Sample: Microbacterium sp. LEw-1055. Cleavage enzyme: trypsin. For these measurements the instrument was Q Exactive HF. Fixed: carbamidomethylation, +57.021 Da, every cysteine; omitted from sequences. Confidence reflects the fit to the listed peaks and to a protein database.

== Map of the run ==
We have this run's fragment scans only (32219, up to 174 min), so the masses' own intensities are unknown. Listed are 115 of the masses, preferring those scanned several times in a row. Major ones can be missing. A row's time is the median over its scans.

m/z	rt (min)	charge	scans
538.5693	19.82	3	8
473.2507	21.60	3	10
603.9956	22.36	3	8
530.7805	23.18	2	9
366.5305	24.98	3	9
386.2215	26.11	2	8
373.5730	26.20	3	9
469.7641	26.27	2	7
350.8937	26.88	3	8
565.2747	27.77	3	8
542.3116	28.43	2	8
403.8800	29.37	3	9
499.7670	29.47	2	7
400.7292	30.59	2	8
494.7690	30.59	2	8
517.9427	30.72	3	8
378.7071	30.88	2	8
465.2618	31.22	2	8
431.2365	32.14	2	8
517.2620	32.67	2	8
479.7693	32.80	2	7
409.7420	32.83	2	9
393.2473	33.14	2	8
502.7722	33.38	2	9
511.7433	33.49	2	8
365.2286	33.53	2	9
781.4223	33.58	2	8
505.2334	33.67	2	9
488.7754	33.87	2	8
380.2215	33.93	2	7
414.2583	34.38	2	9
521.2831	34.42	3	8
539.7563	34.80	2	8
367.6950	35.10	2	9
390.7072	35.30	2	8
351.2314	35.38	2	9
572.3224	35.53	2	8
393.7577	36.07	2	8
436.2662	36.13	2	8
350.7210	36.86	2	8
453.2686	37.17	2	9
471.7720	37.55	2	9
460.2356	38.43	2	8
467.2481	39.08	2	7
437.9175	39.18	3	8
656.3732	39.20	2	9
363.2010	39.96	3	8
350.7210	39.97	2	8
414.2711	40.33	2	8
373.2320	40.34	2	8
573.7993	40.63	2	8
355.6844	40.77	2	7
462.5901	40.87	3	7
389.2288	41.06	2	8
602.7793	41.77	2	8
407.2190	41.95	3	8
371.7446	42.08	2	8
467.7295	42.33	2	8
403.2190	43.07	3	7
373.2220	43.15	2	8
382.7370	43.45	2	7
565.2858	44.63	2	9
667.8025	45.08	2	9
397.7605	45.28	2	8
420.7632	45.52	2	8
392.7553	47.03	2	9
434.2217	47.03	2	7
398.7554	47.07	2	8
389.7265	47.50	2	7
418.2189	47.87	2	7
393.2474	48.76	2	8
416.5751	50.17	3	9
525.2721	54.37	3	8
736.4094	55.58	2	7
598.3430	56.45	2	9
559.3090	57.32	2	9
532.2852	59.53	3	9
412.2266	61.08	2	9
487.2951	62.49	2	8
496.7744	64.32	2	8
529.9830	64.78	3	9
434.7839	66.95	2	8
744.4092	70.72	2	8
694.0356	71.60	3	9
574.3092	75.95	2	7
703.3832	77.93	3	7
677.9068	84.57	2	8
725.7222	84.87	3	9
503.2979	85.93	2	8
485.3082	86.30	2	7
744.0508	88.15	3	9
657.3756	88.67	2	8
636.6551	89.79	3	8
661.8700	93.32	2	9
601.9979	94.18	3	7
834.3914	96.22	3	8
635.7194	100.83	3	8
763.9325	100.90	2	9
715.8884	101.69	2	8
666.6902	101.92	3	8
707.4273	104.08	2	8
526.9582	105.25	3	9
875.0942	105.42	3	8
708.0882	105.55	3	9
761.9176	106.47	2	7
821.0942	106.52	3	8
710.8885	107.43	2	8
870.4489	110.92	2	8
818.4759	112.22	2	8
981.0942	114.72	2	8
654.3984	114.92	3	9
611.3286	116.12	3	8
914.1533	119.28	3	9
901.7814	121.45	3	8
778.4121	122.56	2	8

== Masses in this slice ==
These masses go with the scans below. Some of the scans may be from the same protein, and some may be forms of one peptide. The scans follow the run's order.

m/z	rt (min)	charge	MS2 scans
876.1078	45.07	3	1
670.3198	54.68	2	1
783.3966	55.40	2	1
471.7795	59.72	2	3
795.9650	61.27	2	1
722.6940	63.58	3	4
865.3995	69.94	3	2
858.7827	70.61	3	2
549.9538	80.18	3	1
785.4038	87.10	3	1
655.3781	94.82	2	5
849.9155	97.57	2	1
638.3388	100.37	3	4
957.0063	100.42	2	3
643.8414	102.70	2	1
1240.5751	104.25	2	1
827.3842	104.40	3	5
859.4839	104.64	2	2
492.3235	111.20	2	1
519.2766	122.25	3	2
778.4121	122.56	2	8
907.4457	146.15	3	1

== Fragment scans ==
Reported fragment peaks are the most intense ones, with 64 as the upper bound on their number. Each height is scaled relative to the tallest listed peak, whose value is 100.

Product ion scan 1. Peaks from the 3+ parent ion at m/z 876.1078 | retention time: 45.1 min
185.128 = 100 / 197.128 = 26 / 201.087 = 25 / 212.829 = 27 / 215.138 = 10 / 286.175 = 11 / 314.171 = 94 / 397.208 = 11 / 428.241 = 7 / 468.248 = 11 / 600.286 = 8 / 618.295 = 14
Sequence: LAEITAAQTGKPVEQINEDGDRDR
P(correct): 60%
Close rivals: n/a
Peak identities:
b2: 185.128
internal PV: 197.128
internal AE: 201.087
internal IT: 215.138
a3: 286.175
b3: 314.171
y3-H2O: 428.241
y5-H2O: 600.286
y5: 618.295

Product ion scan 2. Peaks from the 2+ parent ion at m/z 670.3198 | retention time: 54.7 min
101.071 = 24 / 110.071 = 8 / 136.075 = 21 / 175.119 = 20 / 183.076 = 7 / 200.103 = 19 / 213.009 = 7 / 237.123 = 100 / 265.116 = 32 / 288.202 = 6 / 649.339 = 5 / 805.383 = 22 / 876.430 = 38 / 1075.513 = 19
Sequence: TYAQAGLEEMAR
P(correct): 90%
Close rivals: n/a
Peak identities:
Imm-Q: 101.071
Imm-Y: 136.075
y1: 175.119
internal AQ: 200.103
a2: 237.123
b2: 265.116
y7: 805.383
y8: 876.430
y10: 1075.513

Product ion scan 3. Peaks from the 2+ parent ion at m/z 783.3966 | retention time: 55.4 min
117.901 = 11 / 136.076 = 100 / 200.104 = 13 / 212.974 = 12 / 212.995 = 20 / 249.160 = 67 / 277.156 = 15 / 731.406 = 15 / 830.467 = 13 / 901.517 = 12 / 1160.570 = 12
Sequence: YLESGDAVTVEQVR
P(correct): 90%
Close rivals: n/a
Peak identities:
Imm-Y: 136.076
a2: 249.160
b2: 277.156
y6: 731.406
y7: 830.467
y8: 901.517
y11: 1160.570

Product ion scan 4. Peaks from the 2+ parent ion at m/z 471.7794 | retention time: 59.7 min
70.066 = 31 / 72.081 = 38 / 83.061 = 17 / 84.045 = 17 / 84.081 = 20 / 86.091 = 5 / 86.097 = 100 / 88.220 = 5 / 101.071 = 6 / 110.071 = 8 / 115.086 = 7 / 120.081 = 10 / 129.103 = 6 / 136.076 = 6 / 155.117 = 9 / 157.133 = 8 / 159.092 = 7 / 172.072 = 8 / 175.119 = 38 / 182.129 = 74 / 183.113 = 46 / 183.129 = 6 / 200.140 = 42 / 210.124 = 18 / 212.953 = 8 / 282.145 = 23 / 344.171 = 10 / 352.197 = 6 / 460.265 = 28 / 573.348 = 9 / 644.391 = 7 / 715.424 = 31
Sequence: QVAAIVWR
P(correct): 99%
Close rivals: n/a
Peak identities:
Imm-V: 72.081
Imm-Q-NH3: 84.045
Imm-L/I: 86.097
a1: 101.071
Imm-W: 159.092
y1: 175.119
a2: 200.140
b2-H2O: 210.124
b3-NH3: 282.145
y2-NH3: 344.171
b4-H2O: 352.197
y3: 460.265
y4: 573.348
y5: 644.391
y6: 715.424

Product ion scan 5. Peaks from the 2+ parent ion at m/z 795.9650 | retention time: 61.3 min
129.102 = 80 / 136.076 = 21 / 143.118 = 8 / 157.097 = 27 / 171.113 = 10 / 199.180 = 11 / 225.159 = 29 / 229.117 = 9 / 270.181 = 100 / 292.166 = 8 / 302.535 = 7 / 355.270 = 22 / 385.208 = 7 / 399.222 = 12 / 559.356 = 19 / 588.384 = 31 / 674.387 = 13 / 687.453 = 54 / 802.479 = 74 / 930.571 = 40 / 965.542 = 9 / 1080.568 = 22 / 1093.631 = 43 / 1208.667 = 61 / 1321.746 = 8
Sequence: VGLIDYKDVATLRK
P(correct): 99%
Close rivals: n/a
Peak identities:
a2: 129.102
Imm-Y: 136.076
internal GL-CO: 143.118
b2: 157.097
internal GL: 171.113
internal ID: 229.117
b3: 270.181
internal YK: 292.166
internal GLID: 399.222
y5: 588.384
y6: 687.453
y7: 802.479
y8: 930.571
y9: 1093.631
y10: 1208.667
y11: 1321.746

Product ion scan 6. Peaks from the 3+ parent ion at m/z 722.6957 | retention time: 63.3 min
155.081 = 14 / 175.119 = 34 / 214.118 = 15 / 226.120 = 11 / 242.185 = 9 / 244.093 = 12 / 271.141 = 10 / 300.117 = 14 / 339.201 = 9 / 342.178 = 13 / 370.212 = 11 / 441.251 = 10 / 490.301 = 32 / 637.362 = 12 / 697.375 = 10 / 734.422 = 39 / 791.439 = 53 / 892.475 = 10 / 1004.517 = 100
Sequence: AGDTTDLKTAENGTGPFTLTR
P(correct): 90%
Close rivals: n/a
Peak identities:
internal GP: 155.081
y1: 175.119
internal LK: 242.185
b3: 244.093
y4: 490.301
y5: 637.362
y6: 734.422
y7: 791.439
y8: 892.475

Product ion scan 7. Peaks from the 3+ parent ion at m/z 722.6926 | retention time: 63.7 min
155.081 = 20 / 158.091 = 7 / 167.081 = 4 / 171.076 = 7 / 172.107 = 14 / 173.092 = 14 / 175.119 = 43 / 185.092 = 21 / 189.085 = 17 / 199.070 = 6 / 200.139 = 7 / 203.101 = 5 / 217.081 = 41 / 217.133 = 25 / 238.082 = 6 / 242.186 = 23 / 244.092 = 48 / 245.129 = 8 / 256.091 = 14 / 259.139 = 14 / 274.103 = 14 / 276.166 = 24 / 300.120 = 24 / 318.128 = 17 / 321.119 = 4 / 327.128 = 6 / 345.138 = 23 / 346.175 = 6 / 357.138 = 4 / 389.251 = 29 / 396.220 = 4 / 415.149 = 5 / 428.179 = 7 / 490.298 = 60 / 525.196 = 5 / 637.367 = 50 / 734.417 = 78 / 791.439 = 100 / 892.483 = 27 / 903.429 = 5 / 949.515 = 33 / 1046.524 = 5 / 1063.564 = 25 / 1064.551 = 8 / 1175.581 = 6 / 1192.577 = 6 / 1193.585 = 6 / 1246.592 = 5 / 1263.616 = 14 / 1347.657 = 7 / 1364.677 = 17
Same precursor as scan 6 and at about the same time. The peaks in common include scan 6's b3, y1, y4, y5, y6, y7 and y8.
Sequence: AGDTTDLKTAENGTGPFTLTR
P(correct): 99%
Close rivals: n/a
Peak identities:
internal GP: 155.081
y1-NH3: 158.091
internal TA: 173.092
y1: 175.119
internal TT-H2O: 185.092
internal DT-CO: 189.085
internal DT-H2O: 199.070
internal TT: 203.101
internal DT: 217.081
internal PF-CO: 217.133
internal LK: 242.186
b3: 244.092
internal PF: 245.129
internal GDT-H2O: 256.091
y2-NH3: 259.139
internal GDT: 274.103
y2: 276.166
internal DTT-H2O: 300.120
internal DTT: 318.128
b4-H2O: 327.128
b4: 345.138
internal PFT: 346.175
y3: 389.251
y7 2+: 396.220
b5-H2O: 428.179
y4: 490.298
y5: 637.367
y6: 734.417
y7: 791.439
y8: 892.483
b9: 903.429
y9: 949.515
y10-NH3: 1046.524
y10: 1063.564
y11-NH3: 1175.581
y11: 1192.577
y11 isotope: 1193.585
y12-NH3: 1246.592
y12: 1263.616
y13-NH3: 1347.657
y13: 1364.677

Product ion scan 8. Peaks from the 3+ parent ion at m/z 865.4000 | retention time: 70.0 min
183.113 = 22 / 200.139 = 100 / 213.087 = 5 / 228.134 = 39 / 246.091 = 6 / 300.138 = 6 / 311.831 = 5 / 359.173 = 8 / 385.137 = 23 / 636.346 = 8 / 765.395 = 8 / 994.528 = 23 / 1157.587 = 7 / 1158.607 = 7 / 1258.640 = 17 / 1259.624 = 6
Sequence: NLMNSTPDGDYQTYKTESGAFVR
P(correct): 90%
Close rivals: n/a
Peak identities:
a2: 200.139
internal PD: 213.087
b2: 228.134
internal MN: 246.091
b3: 359.173
internal PDGD: 385.137
y6: 636.346
y7: 765.395
y9: 994.528
y10: 1157.587
y11: 1258.640

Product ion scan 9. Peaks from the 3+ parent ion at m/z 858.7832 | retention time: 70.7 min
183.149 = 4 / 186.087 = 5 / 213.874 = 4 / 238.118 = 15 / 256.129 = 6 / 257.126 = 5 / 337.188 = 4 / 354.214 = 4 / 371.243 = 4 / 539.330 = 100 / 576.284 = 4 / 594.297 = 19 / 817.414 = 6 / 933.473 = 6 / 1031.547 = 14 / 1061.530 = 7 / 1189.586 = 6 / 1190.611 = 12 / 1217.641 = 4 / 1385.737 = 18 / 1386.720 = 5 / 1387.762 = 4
Sequence: LQGHGTPLEAGQPASVTLYDPAPVR
P(correct): 90%
Close rivals: n/a
Peak identities:
internal QG: 186.087
internal GTP-H2O: 238.118
internal GTP: 256.129
y3-NH3: 354.214
y3: 371.243
y5: 539.330
b6-H2O: 576.284
b6: 594.297
y7: 817.414
b9: 933.473
y9: 1031.547
b11: 1061.530
b12: 1189.586
y11: 1217.641
y13: 1385.737

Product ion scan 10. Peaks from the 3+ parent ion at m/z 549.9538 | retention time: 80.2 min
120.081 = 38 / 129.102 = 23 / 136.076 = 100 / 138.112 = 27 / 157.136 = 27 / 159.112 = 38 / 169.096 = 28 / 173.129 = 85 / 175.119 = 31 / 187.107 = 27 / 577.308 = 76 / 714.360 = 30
Sequence: VSVSLADYVHPAFSR
P(correct): 90%
Close rivals: n/a
Peak identities:
Imm-F: 120.081
Imm-Y: 136.076
a2: 159.112
b2-H2O: 169.096
y1: 175.119
b2: 187.107
y5: 577.308
y6: 714.360

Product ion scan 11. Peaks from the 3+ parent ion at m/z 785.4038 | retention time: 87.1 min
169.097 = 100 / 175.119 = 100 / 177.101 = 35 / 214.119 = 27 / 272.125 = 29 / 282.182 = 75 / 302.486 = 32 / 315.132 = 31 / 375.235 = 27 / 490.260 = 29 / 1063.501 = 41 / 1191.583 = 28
Sequence: GDVAAAAAAIPAIAGAGATTQDDVTR
P(correct): 60%
Close rivals: n/a
Peak identities:
internal PA: 169.097
y1: 175.119
internal AAA: 214.119
b3: 272.125
internal AIP: 282.182
y3: 375.235
y4: 490.260
y10: 1063.501

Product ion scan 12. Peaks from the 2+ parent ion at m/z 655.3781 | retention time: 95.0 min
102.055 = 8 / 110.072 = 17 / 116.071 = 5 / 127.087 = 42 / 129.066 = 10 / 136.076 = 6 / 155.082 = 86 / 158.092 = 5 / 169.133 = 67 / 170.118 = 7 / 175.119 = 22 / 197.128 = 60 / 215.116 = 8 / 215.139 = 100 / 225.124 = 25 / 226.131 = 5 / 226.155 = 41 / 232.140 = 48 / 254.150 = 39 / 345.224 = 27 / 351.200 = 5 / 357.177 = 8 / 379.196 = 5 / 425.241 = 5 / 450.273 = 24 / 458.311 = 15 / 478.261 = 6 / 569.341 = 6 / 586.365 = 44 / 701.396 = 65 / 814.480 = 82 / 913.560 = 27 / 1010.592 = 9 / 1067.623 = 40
Sequence: EIGPVLDQIIGR
P(correct): 99%
Close rivals: n/a
Peak identities:
a1: 102.055
internal GP-CO: 127.087
internal GP: 155.082
y1-NH3: 158.092
internal PV-CO: 169.133
y1: 175.119
internal PV: 197.128
y2-NH3: 215.116
a2: 215.139
b2-H2O: 225.124
y2: 232.140
internal GPV: 254.150
y3: 345.224
y6 2+: 351.200
internal LDQ: 357.177
b4-H2O: 379.196
internal PVLD: 425.241
y4: 458.311
b5-H2O: 478.261
y5-NH3: 569.341
y5: 586.365
y6: 701.396
y7: 814.480
y8: 913.560
y9: 1010.592
y10: 1067.623

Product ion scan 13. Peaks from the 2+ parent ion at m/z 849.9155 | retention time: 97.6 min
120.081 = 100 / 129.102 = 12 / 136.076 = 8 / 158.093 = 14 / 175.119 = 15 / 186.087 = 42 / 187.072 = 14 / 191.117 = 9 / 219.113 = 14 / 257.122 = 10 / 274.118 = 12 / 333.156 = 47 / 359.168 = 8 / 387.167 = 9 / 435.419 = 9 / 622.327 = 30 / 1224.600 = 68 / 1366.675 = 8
Sequence: NAFAAPTAAFDAAFSAR
P(correct): 90%
Close rivals: n/a
Peak identities:
Imm-F: 120.081
a2: 158.093
y1: 175.119
b2: 186.087
internal DA: 187.072
internal AF-CO: 191.117
internal AF: 219.113
b3: 333.156
b4-NH3: 387.167
y6: 622.327
y12: 1224.600
y14: 1366.675

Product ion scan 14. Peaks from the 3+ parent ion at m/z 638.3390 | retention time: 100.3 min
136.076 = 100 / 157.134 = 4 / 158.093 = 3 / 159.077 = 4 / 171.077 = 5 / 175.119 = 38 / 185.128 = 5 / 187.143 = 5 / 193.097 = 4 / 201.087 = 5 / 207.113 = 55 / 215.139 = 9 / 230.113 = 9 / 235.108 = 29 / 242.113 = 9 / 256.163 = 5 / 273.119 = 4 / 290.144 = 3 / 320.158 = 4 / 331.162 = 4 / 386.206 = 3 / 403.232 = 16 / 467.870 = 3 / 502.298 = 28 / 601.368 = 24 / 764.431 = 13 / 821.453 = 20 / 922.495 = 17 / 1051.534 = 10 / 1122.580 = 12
Sequence: AYITSAALAETGYVVLDR
P(correct): 99%
Close rivals: n/a
Peak identities:
Imm-Y: 136.076
internal AL-CO: 157.134
y1-NH3: 158.093
internal SA: 159.077
y1: 175.119
internal AL: 185.128
internal IT-CO: 187.143
internal AE: 201.087
a2: 207.113
internal IT: 215.139
internal SAA: 230.113
b2: 235.108
internal AAL: 256.163
y2-NH3: 273.119
y2: 290.144
internal GYV: 320.158
internal TSAA: 331.162
y3-NH3: 386.206
y3: 403.232
y4: 502.298
y5: 601.368
y6: 764.431
y7: 821.453
y8: 922.495
y9: 1051.534
y10: 1122.580

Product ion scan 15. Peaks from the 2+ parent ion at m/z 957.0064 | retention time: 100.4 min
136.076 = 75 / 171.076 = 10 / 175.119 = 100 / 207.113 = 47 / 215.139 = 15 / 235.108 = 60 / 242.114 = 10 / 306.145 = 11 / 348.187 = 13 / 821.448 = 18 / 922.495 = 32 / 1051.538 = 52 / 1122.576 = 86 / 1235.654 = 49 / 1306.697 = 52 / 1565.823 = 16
The same neutral mass as scan 14, in a different charge state and at about the same time. Shared peaks include scan 14's b2, y1, y7, y8, y9 and y10.
Sequence: AYITSAALAETGYVVLDR
P(correct): 99%
Close rivals: n/a
Peak identities:
Imm-Y: 136.076
y1: 175.119
a2: 207.113
internal IT: 215.139
b2: 235.108
b3: 348.187
y7: 821.448
y8: 922.495
y9: 1051.538
y10: 1122.576
y11: 1235.654
y12: 1306.697
y15: 1565.823

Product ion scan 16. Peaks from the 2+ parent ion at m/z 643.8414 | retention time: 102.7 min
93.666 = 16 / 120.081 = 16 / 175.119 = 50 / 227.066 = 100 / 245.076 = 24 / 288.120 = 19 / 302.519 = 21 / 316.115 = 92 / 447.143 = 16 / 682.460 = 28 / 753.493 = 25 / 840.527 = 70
Sequence: (ac)-SDAMSAPILLAR
P(correct): 99%
Close rivals: n/a
Peak identities:
y1: 175.119
b2-H2O: 227.066
b2: 245.076
a3: 288.120
b3: 316.115
y6: 682.460
y7: 753.493
y8: 840.527

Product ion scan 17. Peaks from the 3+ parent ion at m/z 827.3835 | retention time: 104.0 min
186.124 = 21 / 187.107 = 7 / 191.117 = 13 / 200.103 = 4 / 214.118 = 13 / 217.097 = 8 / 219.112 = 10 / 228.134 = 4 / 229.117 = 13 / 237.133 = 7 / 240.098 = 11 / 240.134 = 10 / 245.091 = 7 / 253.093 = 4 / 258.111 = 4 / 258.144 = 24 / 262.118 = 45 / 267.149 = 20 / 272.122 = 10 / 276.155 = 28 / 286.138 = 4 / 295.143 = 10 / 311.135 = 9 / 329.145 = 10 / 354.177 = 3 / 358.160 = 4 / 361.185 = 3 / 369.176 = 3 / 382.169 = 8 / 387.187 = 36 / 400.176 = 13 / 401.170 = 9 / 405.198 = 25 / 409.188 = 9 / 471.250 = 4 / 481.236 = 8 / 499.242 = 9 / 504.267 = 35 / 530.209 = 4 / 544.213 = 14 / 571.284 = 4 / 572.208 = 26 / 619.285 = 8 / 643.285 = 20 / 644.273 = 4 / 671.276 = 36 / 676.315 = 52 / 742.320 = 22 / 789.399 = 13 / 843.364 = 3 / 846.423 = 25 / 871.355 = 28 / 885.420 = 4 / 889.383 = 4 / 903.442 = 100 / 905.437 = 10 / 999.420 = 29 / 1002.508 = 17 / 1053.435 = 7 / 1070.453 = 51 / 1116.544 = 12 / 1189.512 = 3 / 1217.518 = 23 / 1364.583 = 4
Sequence: GDFDHVAEQAFFNVGGIGDVEEK
P(correct): 99%
Close rivals: n/a
Peak identities:
internal NV-CO: 186.124
internal AF-CO: 191.117
internal QA: 200.103
internal NV: 214.118
internal AF: 219.112
internal GGI: 228.134
internal VE: 229.117
internal HV: 237.133
internal DH: 253.093
y2-H2O: 258.144
internal FN: 262.118
internal FF-CO: 267.149
internal GDV: 272.122
y2: 276.155
internal IGD: 286.138
internal FF: 295.143
internal AEQ-H2O: 311.135
internal AEQ: 329.145
internal VEE: 358.160
internal FNV: 361.185
y3-H2O: 387.187
y3: 405.198
internal FFN: 409.188
y4: 504.267
a5: 544.213
b5: 572.208
y5: 619.285
a6: 643.285
b6: 671.276
y6: 676.315
b7: 742.320
y7: 789.399
a8: 843.364
y8: 846.423
b8: 871.355
y9-H2O: 885.420
y9: 903.442
y17 2+: 905.437
b9: 999.420
y10: 1002.508
b10-NH3: 1053.435
b10: 1070.453
y11: 1116.544
b11: 1217.518
b12: 1364.583

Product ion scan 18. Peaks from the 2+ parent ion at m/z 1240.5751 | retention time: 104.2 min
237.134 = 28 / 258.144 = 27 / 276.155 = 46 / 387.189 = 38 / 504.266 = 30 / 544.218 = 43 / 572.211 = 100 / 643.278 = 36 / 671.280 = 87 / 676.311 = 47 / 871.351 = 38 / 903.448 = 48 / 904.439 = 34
The same neutral mass as scan 17, at another charge and at about the same time. Recurring here: scan 17's b5, b6, b8, y2, y4, y6 and y9.
Sequence: GDFDHVAEQAFFNVGGIGDVEEK
P(correct): 90%
Close rivals: n/a
Peak identities:
internal HV: 237.134
y2-H2O: 258.144
y2: 276.155
y3-H2O: 387.189
y4: 504.266
a5: 544.218
b5: 572.211
b6: 671.280
y6: 676.311
b8: 871.351
y9: 903.448

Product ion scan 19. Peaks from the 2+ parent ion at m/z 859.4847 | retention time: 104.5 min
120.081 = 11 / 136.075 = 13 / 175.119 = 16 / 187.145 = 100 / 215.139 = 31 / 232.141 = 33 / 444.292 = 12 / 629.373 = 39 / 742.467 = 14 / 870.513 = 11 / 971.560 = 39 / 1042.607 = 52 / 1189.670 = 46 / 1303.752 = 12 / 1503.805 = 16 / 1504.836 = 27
Sequence: TIGGSLFATQLGQVIGR
P(correct): 99%
Close rivals: n/a
Peak identities:
Imm-F: 120.081
y1: 175.119
a2: 187.145
b2: 215.139
y2: 232.141
y4: 444.292
y6: 629.373
y7: 742.467
y8: 870.513
y9: 971.560
y10: 1042.607
y11: 1189.670
y15: 1503.805

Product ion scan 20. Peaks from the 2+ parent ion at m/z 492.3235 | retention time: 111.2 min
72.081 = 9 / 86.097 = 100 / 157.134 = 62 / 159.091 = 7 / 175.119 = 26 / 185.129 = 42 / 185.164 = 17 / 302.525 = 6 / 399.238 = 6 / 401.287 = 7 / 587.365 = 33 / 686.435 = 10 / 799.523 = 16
Sequence: ALLVWLLR
P(correct): 99%
Close rivals: n/a
Peak identities:
Imm-V: 72.081
Imm-L/I: 86.097
a2: 157.134
Imm-W: 159.091
y1: 175.119
b2: 185.129
internal LVW: 399.238
y3: 401.287
y4: 587.365
y5: 686.435
y6: 799.523

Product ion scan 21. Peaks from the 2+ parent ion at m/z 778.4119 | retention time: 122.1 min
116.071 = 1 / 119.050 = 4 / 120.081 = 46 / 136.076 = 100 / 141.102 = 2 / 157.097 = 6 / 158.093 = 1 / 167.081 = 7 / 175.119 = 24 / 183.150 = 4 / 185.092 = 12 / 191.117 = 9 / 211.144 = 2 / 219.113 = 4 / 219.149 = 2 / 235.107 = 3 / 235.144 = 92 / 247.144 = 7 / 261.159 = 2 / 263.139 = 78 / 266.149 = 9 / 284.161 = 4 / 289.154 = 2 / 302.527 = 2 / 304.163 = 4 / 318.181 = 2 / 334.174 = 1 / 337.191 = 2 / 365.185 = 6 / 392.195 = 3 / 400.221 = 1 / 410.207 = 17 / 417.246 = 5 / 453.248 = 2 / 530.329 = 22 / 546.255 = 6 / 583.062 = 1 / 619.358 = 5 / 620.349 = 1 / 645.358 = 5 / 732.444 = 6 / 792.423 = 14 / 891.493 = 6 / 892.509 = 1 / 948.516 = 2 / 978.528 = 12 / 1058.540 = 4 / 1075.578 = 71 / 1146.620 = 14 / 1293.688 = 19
Sequence: YVFAPSVFDILER
P(correct): 99%
Close rivals: n/a
Peak identities:
Imm-F: 120.081
Imm-Y: 136.076
internal PS-CO: 157.097
y1-NH3: 158.093
internal PS-H2O: 167.081
y1: 175.119
internal PS: 185.092
internal FA-CO: 191.117
internal FA: 219.113
internal VF-CO: 219.149
a2: 235.144
internal VF: 247.144
b2: 263.139
internal PSV-H2O: 266.149
internal PSV: 284.161
y2: 304.163
internal VFA: 318.181
internal SVF: 334.174
b3-H2O: 392.195
y3-NH3: 400.221
b3: 410.207
y3: 417.246
y4: 530.329
internal PSVFD: 546.255
y5: 645.358
y6: 792.423
y7: 891.493
y8: 978.528
y9: 1075.578
y10: 1146.620
y11: 1293.688

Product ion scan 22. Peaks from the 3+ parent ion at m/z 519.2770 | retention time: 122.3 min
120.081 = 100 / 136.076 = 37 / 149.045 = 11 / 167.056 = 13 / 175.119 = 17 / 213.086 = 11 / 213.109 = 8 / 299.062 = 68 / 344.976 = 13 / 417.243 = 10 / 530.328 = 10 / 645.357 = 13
Same neutral mass as scan 21, at another charge and at about the same time. The peaks in common include scan 21's y1, y3, y4 and y5.
Sequence: YVFAPSVFDILER
P(correct): 90%
Close rivals: n/a
Peak identities:
Imm-F: 120.081
Imm-Y: 136.076
y1: 175.119
y3: 417.243
y4: 530.328
y5: 645.357

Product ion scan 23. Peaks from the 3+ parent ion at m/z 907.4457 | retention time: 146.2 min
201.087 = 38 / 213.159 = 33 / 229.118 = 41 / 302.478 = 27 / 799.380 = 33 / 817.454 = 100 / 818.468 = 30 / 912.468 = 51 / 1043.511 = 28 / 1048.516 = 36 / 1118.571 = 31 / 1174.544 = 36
Sequence: VLDDGEVAIMMVEAEATEGSWNLIK
P(correct): 90%
Close rivals: n/a
Peak identities:
internal EA: 201.087
b2: 213.159
internal LD: 229.118
b8: 799.380
y7: 817.454
b9: 912.468
b10: 1043.511
y10: 1118.571
b11: 1174.544

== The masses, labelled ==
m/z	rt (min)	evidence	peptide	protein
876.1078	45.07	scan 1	LAEITAAQTGKPVEQINEDGDRDR (uncertain)	-
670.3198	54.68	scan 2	TYAQAGLEEMAR	arcB
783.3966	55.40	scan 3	YLESGDAVTVEQVR	-
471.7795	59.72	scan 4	QVAAIVWR	arcB
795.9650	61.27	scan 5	VGLIDYKDVATLRK	-
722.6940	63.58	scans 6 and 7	AGDTTDLKTAENGTGPFTLTR	-
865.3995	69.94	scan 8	NLMNSTPDGDYQTYKTESGAFVR	-
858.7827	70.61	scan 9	LQGHGTPLEAGQPASVTLYDPAPVR	-
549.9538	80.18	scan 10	VSVSLADYVHPAFSR	-
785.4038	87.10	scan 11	GDVAAAAAAIPAIAGAGATTQDDVTR (uncertain)	-
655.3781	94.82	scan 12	EIGPVLDQIIGR	-
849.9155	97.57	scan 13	NAFAAPTAAFDAAFSAR	-
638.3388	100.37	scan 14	AYITSAALAETGYVVLDR	-
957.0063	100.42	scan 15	AYITSAALAETGYVVLDR	-
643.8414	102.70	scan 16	(ac)-SDAMSAPILLAR	-
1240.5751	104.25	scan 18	GDFDHVAEQAFFNVGGIGDVEEK	-
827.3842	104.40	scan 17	GDFDHVAEQAFFNVGGIGDVEEK	-
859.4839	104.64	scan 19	TIGGSLFATQLGQVIGR	-
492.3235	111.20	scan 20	ALLVWLLR	arcB
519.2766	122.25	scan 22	YVFAPSVFDILER	-
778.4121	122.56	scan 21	YVFAPSVFDILER	-
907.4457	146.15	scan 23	VLDDGEVAIMMVEAEATEGSWNLIK	-

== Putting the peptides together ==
- Scans 2, 4 and 20: 3 peptides of Ornithine carbamoyltransferase (arcB, A0A4Y3QHP6, Microbacterium testaceum). These scans cover residues 94-113 and 298-305 of its 307 residues.